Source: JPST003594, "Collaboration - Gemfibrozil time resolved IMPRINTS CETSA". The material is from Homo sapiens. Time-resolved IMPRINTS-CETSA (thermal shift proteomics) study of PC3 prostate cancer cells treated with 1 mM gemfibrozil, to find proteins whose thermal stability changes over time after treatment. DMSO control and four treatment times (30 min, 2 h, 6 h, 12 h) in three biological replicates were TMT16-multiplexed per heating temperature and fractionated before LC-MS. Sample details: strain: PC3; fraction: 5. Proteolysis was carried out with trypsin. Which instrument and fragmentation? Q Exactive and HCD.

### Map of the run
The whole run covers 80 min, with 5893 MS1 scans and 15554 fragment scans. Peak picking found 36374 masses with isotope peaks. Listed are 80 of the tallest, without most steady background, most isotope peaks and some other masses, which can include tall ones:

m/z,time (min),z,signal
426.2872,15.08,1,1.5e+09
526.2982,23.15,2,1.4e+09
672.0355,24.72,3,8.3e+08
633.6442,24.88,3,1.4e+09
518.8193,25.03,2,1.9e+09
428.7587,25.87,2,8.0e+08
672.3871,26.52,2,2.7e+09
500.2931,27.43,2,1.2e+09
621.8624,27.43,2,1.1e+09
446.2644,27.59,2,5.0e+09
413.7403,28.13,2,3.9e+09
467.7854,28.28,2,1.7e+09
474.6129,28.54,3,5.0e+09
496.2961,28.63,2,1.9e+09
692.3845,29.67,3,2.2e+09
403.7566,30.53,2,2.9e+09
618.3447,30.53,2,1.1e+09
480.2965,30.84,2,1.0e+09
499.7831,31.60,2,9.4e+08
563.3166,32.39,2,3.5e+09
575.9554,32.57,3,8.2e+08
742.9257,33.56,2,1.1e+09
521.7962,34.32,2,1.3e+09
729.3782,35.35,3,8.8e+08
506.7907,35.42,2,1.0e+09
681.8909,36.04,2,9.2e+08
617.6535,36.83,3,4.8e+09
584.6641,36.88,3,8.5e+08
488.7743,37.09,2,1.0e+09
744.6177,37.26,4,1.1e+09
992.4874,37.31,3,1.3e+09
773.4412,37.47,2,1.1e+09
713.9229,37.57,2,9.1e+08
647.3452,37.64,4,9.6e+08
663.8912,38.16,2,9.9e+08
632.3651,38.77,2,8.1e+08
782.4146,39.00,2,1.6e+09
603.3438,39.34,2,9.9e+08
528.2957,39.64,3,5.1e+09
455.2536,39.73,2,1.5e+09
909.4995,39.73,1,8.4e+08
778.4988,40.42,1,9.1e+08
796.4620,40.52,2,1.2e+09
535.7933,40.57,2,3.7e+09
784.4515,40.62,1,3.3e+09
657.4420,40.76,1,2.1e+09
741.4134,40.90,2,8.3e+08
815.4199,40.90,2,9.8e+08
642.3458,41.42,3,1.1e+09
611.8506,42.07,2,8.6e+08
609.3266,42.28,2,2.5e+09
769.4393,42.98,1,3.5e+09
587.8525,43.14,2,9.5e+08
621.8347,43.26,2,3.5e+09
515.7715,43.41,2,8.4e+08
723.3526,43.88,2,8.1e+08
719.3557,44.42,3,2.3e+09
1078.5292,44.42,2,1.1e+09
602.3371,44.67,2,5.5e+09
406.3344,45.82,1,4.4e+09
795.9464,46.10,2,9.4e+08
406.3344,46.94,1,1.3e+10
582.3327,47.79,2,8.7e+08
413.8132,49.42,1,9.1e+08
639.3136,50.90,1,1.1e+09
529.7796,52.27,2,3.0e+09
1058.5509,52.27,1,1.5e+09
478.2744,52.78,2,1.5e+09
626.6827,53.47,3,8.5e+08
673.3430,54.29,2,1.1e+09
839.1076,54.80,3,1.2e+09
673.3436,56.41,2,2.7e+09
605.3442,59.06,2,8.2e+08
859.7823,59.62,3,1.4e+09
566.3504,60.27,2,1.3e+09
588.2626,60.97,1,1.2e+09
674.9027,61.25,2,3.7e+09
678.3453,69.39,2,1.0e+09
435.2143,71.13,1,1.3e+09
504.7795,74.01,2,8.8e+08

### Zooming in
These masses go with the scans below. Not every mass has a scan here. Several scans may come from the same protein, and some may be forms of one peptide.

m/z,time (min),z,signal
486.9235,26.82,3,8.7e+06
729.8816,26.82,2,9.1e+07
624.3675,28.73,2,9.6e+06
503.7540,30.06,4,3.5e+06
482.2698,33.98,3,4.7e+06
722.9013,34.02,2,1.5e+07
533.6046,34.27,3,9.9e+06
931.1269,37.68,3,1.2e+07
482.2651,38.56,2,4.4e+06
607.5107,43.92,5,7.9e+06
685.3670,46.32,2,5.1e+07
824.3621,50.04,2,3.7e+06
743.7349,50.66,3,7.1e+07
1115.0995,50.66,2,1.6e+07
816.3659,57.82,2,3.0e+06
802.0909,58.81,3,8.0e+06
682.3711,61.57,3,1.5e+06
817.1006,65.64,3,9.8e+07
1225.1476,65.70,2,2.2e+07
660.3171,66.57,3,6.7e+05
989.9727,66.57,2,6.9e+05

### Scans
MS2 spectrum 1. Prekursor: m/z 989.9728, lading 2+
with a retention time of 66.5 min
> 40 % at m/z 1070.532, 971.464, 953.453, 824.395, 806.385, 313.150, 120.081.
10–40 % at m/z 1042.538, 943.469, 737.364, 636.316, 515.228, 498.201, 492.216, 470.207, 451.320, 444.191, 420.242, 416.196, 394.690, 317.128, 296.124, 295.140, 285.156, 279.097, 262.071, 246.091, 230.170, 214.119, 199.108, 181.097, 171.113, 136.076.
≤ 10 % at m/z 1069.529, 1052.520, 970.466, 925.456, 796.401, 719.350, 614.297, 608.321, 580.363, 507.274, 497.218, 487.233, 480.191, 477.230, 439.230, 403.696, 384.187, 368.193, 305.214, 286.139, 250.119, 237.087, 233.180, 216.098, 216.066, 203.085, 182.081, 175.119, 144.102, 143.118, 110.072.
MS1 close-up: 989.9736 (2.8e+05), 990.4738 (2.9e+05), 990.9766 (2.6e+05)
Putative peptide: [+304.2071]-DSETSFVPTNMAVNY
How sure: very strong, 99%
Next best: none close
Marked peaks:
182.081,y1
296.124,y2
420.242,b1
507.274,b2
636.316,b3
737.364,b4
824.395,b5
971.464,b6
1070.532,b7
279.097,y2-17
719.350,b4-18
806.385,b5-18
953.453,b6-18
1052.520,b7-18
608.321,a3
796.401,a5
943.469,a6
1042.538,a7
143.118,int AV-28
171.113,int AV
181.097,int PT-18
199.108,int PT
203.085,int MA
214.119,int VN
216.098,int TN
246.091,int NM
285.156,int AVN
295.140,int PTN-18
313.150,int PTN
317.128,int NMA
416.196,int NMAV
444.191,int PTNM
515.228,int PTNMA
614.297,int PTNMAV
120.081,F immonium
136.076,Y immonium
305.214,cleaved tag

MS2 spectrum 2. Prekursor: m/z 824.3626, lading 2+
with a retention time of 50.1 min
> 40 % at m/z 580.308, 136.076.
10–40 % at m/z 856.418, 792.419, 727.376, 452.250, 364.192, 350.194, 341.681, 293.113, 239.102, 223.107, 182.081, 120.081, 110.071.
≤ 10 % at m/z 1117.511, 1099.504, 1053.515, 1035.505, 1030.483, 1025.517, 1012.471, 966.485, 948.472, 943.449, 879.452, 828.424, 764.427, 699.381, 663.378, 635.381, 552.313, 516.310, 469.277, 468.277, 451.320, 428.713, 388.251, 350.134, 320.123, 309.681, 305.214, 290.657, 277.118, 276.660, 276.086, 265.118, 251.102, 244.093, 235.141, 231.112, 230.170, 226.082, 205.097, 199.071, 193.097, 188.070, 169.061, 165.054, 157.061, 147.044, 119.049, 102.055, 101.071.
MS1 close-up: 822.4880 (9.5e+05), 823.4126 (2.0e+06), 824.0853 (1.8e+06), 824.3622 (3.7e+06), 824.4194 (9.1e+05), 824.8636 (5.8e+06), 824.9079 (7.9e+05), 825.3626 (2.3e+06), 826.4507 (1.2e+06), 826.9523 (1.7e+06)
Putative peptide: [+304.2071]-M[+15.9949]QFESSSYEGY
How sure: very strong, 99%
Next best: none close
Marked peaks:
182.081,y1
239.102,y2
452.250,b1
580.308,b2
727.376,b3
856.418,b4
943.449,b5
1030.483,b6
1117.511,b7
350.134,y3-18
516.310,b2-64
663.378,b3-64
792.419,b4-64
879.452,b5-64
966.485,b6-64
1012.471,b6-18
1053.515,b7-64
1099.504,b7-18
552.313,a2
699.381,a3
828.424,a4
223.107,int SY-28
251.102,int SY
265.118,int YE-28
277.118,int FE
293.113,int YE
101.071,Q immonium
102.055,E immonium
120.081,F immonium
136.076,Y immonium
305.214,cleaved tag

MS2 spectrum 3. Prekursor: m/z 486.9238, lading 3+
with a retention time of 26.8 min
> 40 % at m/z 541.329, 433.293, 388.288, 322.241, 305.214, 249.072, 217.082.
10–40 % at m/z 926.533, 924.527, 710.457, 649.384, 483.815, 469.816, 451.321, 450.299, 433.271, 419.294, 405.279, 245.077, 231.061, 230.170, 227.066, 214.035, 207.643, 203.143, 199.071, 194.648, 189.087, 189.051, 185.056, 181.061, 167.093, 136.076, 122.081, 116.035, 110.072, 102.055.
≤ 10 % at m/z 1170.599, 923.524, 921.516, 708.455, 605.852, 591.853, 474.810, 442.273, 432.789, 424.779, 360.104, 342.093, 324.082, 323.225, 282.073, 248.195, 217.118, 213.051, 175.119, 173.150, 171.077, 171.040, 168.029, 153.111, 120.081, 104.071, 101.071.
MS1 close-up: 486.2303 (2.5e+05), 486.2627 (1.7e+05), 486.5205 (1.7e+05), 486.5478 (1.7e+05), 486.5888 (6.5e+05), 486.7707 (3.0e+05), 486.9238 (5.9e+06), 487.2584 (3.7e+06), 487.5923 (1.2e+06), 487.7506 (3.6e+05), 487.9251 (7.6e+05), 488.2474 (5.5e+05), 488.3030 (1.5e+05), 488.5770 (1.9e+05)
Putative peptide: [+304.2071]-QK[+304.2071]TDEDD
How sure: strong, 95%
Next best: none close
Marked peaks:
249.072,y2
433.271,b1
433.293,b2^2
483.815,b3^2
541.329,b4^2
605.852,b5^2
116.035,y1-18
231.061,y2-18
360.104,y3-18
424.779,b2-17^2
474.810,b3-18^2
405.279,a1
649.384,int K[+304.2071]TD
101.071,Q immonium
102.055,E immonium
305.214,cleaved tag

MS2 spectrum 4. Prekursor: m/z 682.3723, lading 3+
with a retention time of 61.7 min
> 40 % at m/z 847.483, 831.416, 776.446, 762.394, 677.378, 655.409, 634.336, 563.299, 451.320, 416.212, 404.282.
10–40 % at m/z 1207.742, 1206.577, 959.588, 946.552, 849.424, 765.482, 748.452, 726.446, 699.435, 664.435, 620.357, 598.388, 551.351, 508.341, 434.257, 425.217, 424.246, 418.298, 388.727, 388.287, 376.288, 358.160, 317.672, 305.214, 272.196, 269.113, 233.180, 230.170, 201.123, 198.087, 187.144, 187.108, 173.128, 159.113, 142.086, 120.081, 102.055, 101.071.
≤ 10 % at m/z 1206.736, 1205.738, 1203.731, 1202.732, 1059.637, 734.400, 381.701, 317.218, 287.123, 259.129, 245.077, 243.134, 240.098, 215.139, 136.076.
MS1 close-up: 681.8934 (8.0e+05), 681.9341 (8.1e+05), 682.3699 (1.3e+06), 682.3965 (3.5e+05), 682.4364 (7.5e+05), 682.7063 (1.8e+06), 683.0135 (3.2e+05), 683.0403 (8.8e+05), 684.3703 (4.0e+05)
Putative peptide: [+304.2071]-EEAQSLEDLAGFK[+304.2071]
How sure: very strong, 99%
Next best: none close
Marked peaks:
451.320,y1
598.388,y2
655.409,y3
726.446,y4
434.257,b1
563.299,b2
634.336,b3
762.394,b4
849.424,b5
1206.577,b8
831.416,b5-18
734.400,a4
358.160,int LED
101.071,Q immonium
102.055,E immonium
120.081,F immonium
305.214,cleaved tag

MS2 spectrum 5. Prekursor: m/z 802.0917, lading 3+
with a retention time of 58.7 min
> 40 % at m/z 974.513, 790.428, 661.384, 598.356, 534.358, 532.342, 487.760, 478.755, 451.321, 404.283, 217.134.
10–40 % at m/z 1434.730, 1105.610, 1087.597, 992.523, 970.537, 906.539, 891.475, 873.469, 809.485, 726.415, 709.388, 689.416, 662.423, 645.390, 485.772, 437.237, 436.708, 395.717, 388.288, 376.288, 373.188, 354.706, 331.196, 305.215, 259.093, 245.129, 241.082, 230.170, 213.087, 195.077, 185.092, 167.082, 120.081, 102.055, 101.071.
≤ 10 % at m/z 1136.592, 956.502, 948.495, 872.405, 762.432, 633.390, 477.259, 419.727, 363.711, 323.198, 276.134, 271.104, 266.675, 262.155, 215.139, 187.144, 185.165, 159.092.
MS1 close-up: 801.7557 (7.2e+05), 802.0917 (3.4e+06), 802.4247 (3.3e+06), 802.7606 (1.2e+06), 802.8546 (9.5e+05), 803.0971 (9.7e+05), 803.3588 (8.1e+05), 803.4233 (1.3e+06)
Putative peptide: [+304.2071]-VQEETTLVDDPFQM[+15.9949]K[+304.2071]
How sure: very strong, 99%
Next best: none close
Marked peaks:
451.321,y1
598.356,y2
726.415,y3
363.711,y3^2
970.537,y5
485.772,y5^2
404.283,b1
532.342,b2
661.384,b3
790.428,b4
891.475,b5
992.523,b6
1105.610,b7
1434.730,b10
534.358,y2-64
709.388,y3-17
809.485,y4-64
906.539,y5-64
477.259,y5-17^2
1136.592,y7-64
974.513,b6-18
1087.597,b7-18
376.288,a1
633.390,a3
762.432,a4
185.092,int DP-28
187.144,int TL-28
213.087,int DP
215.139,int TL
217.134,int PF-28
241.082,int EE-18
245.129,int PF
259.093,int EE
276.134,int FQ
373.188,int PFQ
101.071,Q immonium
102.055,E immonium
120.081,F immonium
305.215,cleaved tag

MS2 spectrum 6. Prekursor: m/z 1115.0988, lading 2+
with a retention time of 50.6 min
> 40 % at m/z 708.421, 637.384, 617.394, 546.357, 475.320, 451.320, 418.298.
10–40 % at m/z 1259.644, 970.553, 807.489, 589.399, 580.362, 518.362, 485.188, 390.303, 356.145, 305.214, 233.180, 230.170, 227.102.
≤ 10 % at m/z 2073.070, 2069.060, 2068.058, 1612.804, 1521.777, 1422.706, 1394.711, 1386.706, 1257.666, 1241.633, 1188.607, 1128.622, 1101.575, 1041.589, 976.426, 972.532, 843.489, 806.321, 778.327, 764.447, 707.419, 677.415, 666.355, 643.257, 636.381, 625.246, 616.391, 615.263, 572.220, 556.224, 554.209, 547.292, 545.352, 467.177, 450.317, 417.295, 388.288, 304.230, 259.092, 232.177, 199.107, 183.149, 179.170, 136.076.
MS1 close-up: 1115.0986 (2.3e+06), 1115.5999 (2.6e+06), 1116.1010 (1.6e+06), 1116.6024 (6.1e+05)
Putative peptide: [+304.2071]-LGAAPEEESAYVAGEK[+304.2071]
How sure: very strong, 99%
Next best: none close
Marked peaks:
451.320,y1
580.362,y2
637.384,y3
708.421,y4
807.489,y5
970.553,y6
1041.589,y7
1128.622,y8
1257.666,y9
1386.706,y10
1612.804,y12
418.298,b1
475.320,b2
546.357,b3
617.394,b4
843.489,b6
972.532,b7
1101.575,b8
1188.607,b9
1259.644,b10
1422.706,b11
1521.777,b12
1241.633,b10-18
390.303,a1
518.362,a3
589.399,a4
1394.711,a11
199.107,int PE-28
227.102,int PE
259.092,int EE
356.145,int PEE
485.188,int PEEE
572.220,int PEEES
643.257,int PEEESA
136.076,Y immonium
305.214,cleaved tag

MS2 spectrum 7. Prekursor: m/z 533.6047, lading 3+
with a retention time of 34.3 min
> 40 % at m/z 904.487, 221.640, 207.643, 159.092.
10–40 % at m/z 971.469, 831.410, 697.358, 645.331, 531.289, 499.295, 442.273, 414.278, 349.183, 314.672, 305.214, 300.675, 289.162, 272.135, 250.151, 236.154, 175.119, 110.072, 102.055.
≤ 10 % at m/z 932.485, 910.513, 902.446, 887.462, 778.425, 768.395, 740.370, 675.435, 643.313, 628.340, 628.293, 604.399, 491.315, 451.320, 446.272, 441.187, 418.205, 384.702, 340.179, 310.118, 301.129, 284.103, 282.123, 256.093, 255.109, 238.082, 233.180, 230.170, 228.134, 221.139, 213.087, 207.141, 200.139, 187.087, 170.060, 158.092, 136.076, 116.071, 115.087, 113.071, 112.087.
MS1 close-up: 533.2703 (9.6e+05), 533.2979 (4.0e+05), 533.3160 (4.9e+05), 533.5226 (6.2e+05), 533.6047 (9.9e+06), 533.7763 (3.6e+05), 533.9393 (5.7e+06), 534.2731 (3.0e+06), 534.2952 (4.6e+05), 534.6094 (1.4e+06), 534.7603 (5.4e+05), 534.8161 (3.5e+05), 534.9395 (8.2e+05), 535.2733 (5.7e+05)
Putative peptide: [+304.2071]-HGES[-18.0106]AWNLENR
How sure: strong, 90%
Next best: none close
Marked peaks:
175.119,y1
289.162,y2
418.205,y3
531.289,y4
645.331,y5
831.410,y6
902.446,y7
971.469,y8
442.273,b1
221.640,b1^2
499.295,b2
250.151,b2^2
628.340,b3
314.672,b3^2
697.358,b4
349.183,b4^2
768.395,b5
384.702,b5^2
158.092,y1-17
272.135,y2-17
340.179,b4-18^2
414.278,a1
200.139,int NL-28
228.134,int NL
238.082,int GES[-18.0106]-18
256.093,int GES[-18.0106]
301.129,int WN
441.187,int S[-18.0106]AWN
102.055,E immonium
110.072,H immonium
112.087,R-17 immonium
159.092,W immonium
305.214,cleaved tag

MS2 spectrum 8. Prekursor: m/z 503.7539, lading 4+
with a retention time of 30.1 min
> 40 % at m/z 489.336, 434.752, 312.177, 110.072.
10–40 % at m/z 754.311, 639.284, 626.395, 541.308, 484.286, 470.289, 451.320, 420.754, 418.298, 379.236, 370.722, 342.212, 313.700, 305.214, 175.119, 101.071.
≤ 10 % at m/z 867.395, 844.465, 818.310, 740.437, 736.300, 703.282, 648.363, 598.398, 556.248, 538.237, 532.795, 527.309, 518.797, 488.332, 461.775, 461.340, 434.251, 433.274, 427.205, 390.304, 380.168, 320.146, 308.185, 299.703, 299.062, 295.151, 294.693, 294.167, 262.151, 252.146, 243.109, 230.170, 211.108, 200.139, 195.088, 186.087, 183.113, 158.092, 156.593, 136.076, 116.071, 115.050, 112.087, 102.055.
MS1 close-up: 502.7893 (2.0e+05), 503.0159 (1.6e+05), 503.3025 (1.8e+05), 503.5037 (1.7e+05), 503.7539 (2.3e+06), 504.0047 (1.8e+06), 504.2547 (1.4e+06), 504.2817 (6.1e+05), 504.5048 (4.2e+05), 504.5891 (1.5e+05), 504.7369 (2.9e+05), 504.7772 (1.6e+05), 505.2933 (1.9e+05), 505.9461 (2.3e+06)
Putative peptide: [+304.2071]-LAHGGQVNLDM[+15.9949]EDHR
How sure: very strong, 99%
Next best: none close
Marked peaks:
175.119,y1
312.177,y2
156.593,y2^2
427.205,y3
556.248,y4
186.087,y4^3
703.282,y5
818.310,y6
418.298,b1
489.336,b2
626.395,b3
313.700,b3^2
342.212,b4^2
740.437,b5
370.722,b5^2
434.752,b6^2
484.286,b7^2
541.308,b8^2
158.092,y1-17
294.167,y2-18
295.151,y2-17
538.237,y4-18
639.284,y5-64
754.311,y6-64
867.395,y7-64
532.795,b8-17^2
390.304,a1
461.340,a2
598.398,a3
115.050,int GG
195.088,int HG
243.109,int GGQ
380.168,int HGGQ
101.071,Q immonium
102.055,E immonium
110.072,H immonium
112.087,R-17 immonium
305.214,cleaved tag

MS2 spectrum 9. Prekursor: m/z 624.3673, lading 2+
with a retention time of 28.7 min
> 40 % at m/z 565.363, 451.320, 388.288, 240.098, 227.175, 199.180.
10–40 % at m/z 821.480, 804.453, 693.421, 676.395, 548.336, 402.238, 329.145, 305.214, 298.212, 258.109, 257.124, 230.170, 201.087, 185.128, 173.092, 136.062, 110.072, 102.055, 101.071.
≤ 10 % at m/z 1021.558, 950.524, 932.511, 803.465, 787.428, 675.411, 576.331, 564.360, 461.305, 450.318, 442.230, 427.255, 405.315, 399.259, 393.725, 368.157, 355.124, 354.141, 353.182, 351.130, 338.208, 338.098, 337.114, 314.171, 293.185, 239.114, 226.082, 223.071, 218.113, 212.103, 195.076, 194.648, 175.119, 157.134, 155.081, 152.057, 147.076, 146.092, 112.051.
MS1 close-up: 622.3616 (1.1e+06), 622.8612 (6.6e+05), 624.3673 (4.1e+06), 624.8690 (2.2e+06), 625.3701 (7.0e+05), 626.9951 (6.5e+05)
Putative peptide: LLAEQQNK[+304.2071]
How sure: very strong, 99%
Next best: none close
Marked peaks:
451.320,y1
565.363,y2
693.421,y3
821.480,y4
950.524,y5
1021.558,y6
227.175,b2
298.212,b3
427.255,b4
548.336,y2-17
675.411,y3-18
676.395,y3-17
803.465,y4-18
804.453,y4-17
932.511,y5-18
199.180,a2
399.259,a4
157.134,int LA-28
173.092,int AE-28
185.128,int LA
201.087,int AE
240.098,int EQ-18
257.124,int QQ
258.109,int EQ
314.171,int LAE
329.145,int AEQ
442.230,int LAEQ
101.071,Q immonium
102.055,E immonium
305.214,cleaved tag

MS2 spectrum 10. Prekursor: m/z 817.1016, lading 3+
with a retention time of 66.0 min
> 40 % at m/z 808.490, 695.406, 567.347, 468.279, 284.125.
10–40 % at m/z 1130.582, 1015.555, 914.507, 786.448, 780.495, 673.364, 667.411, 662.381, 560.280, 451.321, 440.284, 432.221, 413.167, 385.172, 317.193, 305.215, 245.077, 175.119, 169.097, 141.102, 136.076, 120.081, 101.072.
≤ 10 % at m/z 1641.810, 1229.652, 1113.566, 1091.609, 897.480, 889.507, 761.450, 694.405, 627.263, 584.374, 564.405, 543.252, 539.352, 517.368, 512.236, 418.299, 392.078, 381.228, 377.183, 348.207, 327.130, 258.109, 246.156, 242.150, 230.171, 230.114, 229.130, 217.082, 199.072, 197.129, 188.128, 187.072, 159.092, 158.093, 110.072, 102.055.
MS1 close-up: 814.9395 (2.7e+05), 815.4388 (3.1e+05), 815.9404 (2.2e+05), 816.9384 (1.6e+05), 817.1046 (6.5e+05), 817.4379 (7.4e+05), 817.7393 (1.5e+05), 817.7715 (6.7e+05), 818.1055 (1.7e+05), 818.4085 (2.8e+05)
Putative peptide: [+304.2071]-YVQLPADEVDTQLLQDAAR
How sure: very strong, 99%
Next best: none close
Marked peaks:
175.119,y1
246.156,y2
317.193,y3
432.221,y4
560.280,y5
673.364,y6
786.448,y7
914.507,y8
1015.555,y9
1130.582,y10
1229.652,y11
1641.810,y15
468.279,b1
567.347,b2
695.406,b3
808.490,b4
1091.609,b7
158.093,y1-17
229.130,y2-17
543.252,y5-17
897.480,y8-17
440.284,a1
539.352,a2
667.411,a3
780.495,a4
141.102,int PA-28
169.097,int PA
187.072,int AD
199.072,int DT-18
217.082,int DT
230.114,int TQ
242.150,int QL
245.077,int DE
258.109,int DAA
284.125,int PAD
413.167,int PADE
512.236,int PADEV
627.263,int PADEVD
101.072,Q immonium
102.055,E immonium
136.076,Y immonium
305.215,cleaved tag

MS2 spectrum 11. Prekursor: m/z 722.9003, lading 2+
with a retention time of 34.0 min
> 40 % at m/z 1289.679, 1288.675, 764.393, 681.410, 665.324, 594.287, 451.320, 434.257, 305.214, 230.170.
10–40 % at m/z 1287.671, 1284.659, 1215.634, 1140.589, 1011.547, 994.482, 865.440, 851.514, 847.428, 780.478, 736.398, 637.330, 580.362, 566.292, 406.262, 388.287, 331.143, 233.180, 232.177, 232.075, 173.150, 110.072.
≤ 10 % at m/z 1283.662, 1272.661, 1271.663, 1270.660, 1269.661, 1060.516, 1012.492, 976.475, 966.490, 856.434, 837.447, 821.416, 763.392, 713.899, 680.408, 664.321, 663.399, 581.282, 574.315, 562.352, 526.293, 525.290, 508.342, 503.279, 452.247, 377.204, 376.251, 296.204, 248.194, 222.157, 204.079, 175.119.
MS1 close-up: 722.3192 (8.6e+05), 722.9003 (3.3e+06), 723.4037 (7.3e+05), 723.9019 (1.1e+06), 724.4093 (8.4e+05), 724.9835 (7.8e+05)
Putative peptide: [+304.2071]-EC[+57.0215]AVTEK[+304.2071]
How sure: very strong, 99%
Next best: none close
Marked peaks:
451.320,y1
580.362,y2
681.410,y3
780.478,y4
851.514,y5
1011.547,y6
434.257,b1
594.287,b2
665.324,b3
764.393,b4
865.440,b5
994.482,b6
562.352,y2-18
663.399,y3-18
847.428,b5-18
976.475,b6-18
406.262,a1
566.292,a2
637.330,a3
736.398,a4
837.447,a5
966.490,a6
713.899,precursor-18^2
204.079,int C[+57.0215]A-28
232.075,int C[+57.0215]A
331.143,int C[+57.0215]AV
305.214,cleaved tag

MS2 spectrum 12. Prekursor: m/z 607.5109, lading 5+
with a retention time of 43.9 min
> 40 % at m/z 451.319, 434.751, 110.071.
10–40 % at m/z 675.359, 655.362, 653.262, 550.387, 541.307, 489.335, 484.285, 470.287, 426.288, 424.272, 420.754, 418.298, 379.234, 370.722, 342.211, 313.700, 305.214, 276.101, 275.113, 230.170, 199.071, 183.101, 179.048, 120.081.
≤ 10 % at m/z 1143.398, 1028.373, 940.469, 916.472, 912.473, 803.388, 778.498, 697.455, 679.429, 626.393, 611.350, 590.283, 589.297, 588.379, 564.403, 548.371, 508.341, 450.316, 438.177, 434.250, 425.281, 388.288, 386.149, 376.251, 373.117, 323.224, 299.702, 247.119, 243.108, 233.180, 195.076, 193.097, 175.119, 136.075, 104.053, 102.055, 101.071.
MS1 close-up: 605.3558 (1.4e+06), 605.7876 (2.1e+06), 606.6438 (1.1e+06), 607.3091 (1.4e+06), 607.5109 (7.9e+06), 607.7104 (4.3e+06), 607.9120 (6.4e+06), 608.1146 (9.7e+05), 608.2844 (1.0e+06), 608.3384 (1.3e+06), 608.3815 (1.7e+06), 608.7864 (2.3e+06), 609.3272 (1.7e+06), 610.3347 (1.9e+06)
Relative to scan 8, the neutral mass is about 1021.53 Da heavier. The peaks in common include that scan's b2, b3, b3^2, b4^2, b5^2, b6^2, b7^2 and b8^2.
Putative peptide: [+304.2071]-LAHGGQVNLDMEDHRDEDFVK[+304.2071]
How sure: very strong, 99%
Next best: none close
Marked peaks:
451.319,y1
550.387,y2
697.455,y3
675.359,y8^2
803.388,y18^3
418.298,b1
489.335,b2
626.393,b3
313.700,b3^2
342.211,b4^2
370.722,b5^2
434.751,b6^2
484.285,b7^2
541.307,b8^2
655.362,b10^2
243.108,int GGQ
101.071,Q immonium
102.055,E immonium
104.053,M immonium
110.071,H immonium
120.081,F immonium
305.214,cleaved tag

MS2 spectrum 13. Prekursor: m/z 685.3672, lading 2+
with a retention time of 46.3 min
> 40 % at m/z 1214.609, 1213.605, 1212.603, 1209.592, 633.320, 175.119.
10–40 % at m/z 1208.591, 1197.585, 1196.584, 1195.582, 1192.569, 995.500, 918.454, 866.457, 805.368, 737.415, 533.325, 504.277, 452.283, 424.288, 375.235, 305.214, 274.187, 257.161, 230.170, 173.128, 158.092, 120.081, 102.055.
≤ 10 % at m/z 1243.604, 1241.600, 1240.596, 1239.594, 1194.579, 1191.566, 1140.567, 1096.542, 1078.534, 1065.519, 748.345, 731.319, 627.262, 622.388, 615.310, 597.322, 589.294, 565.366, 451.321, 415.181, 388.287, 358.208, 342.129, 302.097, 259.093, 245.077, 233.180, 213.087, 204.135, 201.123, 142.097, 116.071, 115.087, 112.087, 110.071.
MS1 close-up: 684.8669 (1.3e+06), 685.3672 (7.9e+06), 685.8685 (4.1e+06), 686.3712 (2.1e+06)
Putative peptide: [+304.2071]-FLGDEETVR
How sure: very strong, 99%
Next best: none close
Marked peaks:
175.119,y1
274.187,y2
375.235,y3
504.277,y4
633.320,y5
748.345,y6
805.368,y7
918.454,y8
452.283,b1
565.366,b2
622.388,b3
737.415,b4
866.457,b5
995.500,b6
1096.542,b7
158.092,y1-17
257.161,y2-17
358.208,y3-17
615.310,y5-18
731.319,y6-17
1078.534,b7-18
424.288,a1
173.128,int TV-28
201.123,int TV
245.077,int DE
259.093,int EE
302.097,int GDE
415.181,int LGDE
102.055,E immonium
112.087,R-17 immonium
120.081,F immonium
305.214,cleaved tag

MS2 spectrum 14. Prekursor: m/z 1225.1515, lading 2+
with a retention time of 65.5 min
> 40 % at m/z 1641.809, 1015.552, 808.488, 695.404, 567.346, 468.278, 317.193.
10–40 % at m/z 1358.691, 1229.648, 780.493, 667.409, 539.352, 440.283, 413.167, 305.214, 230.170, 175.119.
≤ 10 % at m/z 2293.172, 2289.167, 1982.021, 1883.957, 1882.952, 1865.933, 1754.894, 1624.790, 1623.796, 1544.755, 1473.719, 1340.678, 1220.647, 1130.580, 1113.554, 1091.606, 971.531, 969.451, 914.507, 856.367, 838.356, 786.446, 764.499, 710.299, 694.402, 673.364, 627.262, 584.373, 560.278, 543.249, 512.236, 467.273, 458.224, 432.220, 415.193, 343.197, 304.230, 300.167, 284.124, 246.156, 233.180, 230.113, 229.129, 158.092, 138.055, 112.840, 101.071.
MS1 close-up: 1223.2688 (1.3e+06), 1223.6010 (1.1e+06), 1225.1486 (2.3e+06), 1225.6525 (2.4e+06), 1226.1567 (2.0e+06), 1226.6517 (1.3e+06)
Same neutral mass as scan 10, in a different charge state. Recurring here: scan 10's y5, y6, y7, y8, y9, y10, y11 and y15.
Putative peptide: [+304.2071]-YVQLPADEVDTQLLQDAAR
How sure: very strong, 99%
Next best: none close
Marked peaks:
175.119,y1
246.156,y2
317.193,y3
432.220,y4
560.278,y5
673.364,y6
786.446,y7
914.507,y8
1015.552,y9
1130.580,y10
1229.648,y11
1358.691,y12
1473.719,y13
1544.755,y14
1641.809,y15
1754.894,y16
1882.952,y17
1982.021,y18
468.278,b1
567.346,b2
695.404,b3
808.488,b4
1091.606,b7
1220.647,b8
158.092,y1-17
229.129,y2-17
300.167,y3-17
415.193,y4-17
543.249,y5-17
1113.554,y10-17
1340.678,y12-18
1623.796,y15-18
1624.790,y15-17
1865.933,y17-17
440.283,a1
539.352,a2
667.409,a3
780.493,a4
230.113,int TQ
284.124,int PAD
343.197,int TQL
413.167,int PADE
458.224,int DTQL
512.236,int PADEV
627.262,int PADEVD
101.071,Q immonium
305.214,cleaved tag
1883.957,y17 13C

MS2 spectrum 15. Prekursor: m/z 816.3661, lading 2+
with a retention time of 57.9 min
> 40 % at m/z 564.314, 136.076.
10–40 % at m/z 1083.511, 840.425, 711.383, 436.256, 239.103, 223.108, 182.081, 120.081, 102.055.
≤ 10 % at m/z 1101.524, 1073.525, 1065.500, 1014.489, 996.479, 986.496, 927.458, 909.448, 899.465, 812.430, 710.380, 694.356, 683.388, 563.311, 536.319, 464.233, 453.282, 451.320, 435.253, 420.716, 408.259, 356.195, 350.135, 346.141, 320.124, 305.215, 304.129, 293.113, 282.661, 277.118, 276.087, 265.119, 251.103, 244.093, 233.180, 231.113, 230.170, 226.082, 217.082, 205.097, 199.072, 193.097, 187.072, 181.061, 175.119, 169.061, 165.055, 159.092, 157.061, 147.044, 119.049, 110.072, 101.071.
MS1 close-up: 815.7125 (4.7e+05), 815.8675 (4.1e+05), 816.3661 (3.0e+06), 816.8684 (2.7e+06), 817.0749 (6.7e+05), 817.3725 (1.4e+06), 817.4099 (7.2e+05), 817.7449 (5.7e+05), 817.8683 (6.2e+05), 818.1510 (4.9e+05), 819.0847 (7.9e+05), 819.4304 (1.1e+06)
Relative to scan 2, the neutral mass is about 15.99 Da lighter. Shared peaks include scan 2's y1 and y2. Moved by the same mass: that scan's b1 to 436.256, b2 to 564.314, b3 to 711.383, b4 to 840.425, b5 to 927.458.
Putative peptide: [+304.2071]-MQFESSSYEGY
How sure: very strong, 99%
Next best: none close
Marked peaks:
182.081,y1
239.103,y2
436.256,b1
564.314,b2
711.383,b3
840.425,b4
927.458,b5
1014.489,b6
1101.524,b7
350.135,y3-18
694.356,b3-17
909.448,b5-18
996.479,b6-18
1083.511,b7-18
408.259,a1
536.319,a2
683.388,a3
812.430,a4
899.465,a5
986.496,a6
1073.525,a7
169.061,int EG-18
187.072,int EG
199.072,int ES-18
217.082,int ES
223.108,int SY-28
251.103,int SY
265.119,int YE-28
277.118,int FE
293.113,int YE
101.071,Q immonium
102.055,E immonium
120.081,F immonium
136.076,Y immonium
305.215,cleaved tag

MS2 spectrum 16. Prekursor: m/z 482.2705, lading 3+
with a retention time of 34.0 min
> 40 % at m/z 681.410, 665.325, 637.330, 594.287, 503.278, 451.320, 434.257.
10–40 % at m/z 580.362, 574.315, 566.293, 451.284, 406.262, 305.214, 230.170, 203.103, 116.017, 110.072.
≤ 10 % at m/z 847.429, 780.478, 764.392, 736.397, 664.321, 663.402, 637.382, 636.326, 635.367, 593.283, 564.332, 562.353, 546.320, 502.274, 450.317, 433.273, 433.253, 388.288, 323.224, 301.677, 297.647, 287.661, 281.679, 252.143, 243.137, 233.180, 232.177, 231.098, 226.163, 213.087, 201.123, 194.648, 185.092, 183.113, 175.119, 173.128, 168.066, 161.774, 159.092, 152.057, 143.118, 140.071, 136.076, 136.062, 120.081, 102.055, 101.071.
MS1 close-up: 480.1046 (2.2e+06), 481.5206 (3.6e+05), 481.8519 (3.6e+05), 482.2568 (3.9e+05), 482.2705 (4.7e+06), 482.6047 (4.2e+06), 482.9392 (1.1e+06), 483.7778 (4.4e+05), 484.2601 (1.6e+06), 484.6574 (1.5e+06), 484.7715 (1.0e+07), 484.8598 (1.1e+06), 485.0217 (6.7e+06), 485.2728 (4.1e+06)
The same neutral mass as scan 11, in a different charge state and at about the same time. Recurring here: that scan's b1, b2, b3, b4, y1, y2, y3 and y4.
Putative peptide: [+304.2071]-EC[+57.0215]AVTEK[+304.2071]
How sure: very strong, 99%
Next best: none close
Marked peaks:
451.320,y1
226.163,y1^2
580.362,y2
681.410,y3
780.478,y4
434.257,b1
594.287,b2
665.325,b3
764.392,b4
562.353,y2-18
281.679,y2-18^2
663.402,y3-18
847.429,b5-18
406.262,a1
566.293,a2
637.330,a3
736.397,a4
173.128,int VT-28
183.113,int VT-18
201.123,int VT
203.103,int TE-28
213.087,int TE-18
231.098,int TE
102.055,E immonium
305.214,cleaved tag

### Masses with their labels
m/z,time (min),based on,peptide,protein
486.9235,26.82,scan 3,[+304.2071]-QK[+304.2071]TDEDD,PTMA
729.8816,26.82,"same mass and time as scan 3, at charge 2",[+304.2071]-QK[+304.2071]TDEDD,PTMA
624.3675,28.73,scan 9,LLAEQQNK[+304.2071],C9orf78
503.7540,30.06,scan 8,[+304.2071]-LAHGGQVNLDM[+15.9949]EDHR,NSFL1C
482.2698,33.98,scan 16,[+304.2071]-EC[+57.0215]AVTEK[+304.2071],FSTL1
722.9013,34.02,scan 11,[+304.2071]-EC[+57.0215]AVTEK[+304.2071],FSTL1
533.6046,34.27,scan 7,[+304.2071]-HGES[-18.0106]AWNLENR,PGAM1
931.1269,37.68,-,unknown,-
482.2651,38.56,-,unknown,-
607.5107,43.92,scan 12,[+304.2071]-LAHGGQVNLDMEDHRDEDFVK[+304.2071],NSFL1C
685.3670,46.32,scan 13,[+304.2071]-FLGDEETVR,PGAM1 (or a close relative)
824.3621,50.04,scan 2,[+304.2071]-M[+15.9949]QFESSSYEGY,IL18
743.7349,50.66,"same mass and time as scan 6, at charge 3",[+304.2071]-LGAAPEEESAYVAGEK[+304.2071],NSFL1C
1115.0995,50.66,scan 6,[+304.2071]-LGAAPEEESAYVAGEK[+304.2071],NSFL1C
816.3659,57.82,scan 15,[+304.2071]-MQFESSSYEGY,IL18
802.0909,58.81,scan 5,[+304.2071]-VQEETTLVDDPFQM[+15.9949]K[+304.2071],C9orf78
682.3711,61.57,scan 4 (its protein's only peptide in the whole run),[+304.2071]-EEAQSLEDLAGFK[+304.2071],MKI67 (rests on one peptide)
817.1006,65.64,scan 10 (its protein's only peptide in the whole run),[+304.2071]-YVQLPADEVDTQLLQDAAR,LSM2 (rests on one peptide)
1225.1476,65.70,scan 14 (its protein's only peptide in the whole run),[+304.2071]-YVQLPADEVDTQLLQDAAR,LSM2 (rests on one peptide)
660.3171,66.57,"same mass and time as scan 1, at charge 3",[+304.2071]-DSETSFVPTNMAVNY,C9orf78
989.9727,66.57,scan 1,[+304.2071]-DSETSFVPTNMAVNY,C9orf78

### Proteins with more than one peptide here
- Scans 1, 5 and 9: 3 peptides of Splicing factor C9orf78 (C9orf78, Q9NZ63). These scans cover residues 58-72, 197-204 and 207-221 of its 289 residues.
- Scans 6, 8 and 12: 3 peptides of NSFL1 cofactor p47 (NSFL1C, Q9UNZ2). These scans cover residues 157-172 and 225-245 of its 370 residues.
- Scans 7 and 13: 2 peptides of Phosphoglycerate mutase 1 (PGAM1, P18669). These scans cover residues 11-21 and 232-240 of its 254 residues. 1 of the peptides could also come from a close relative.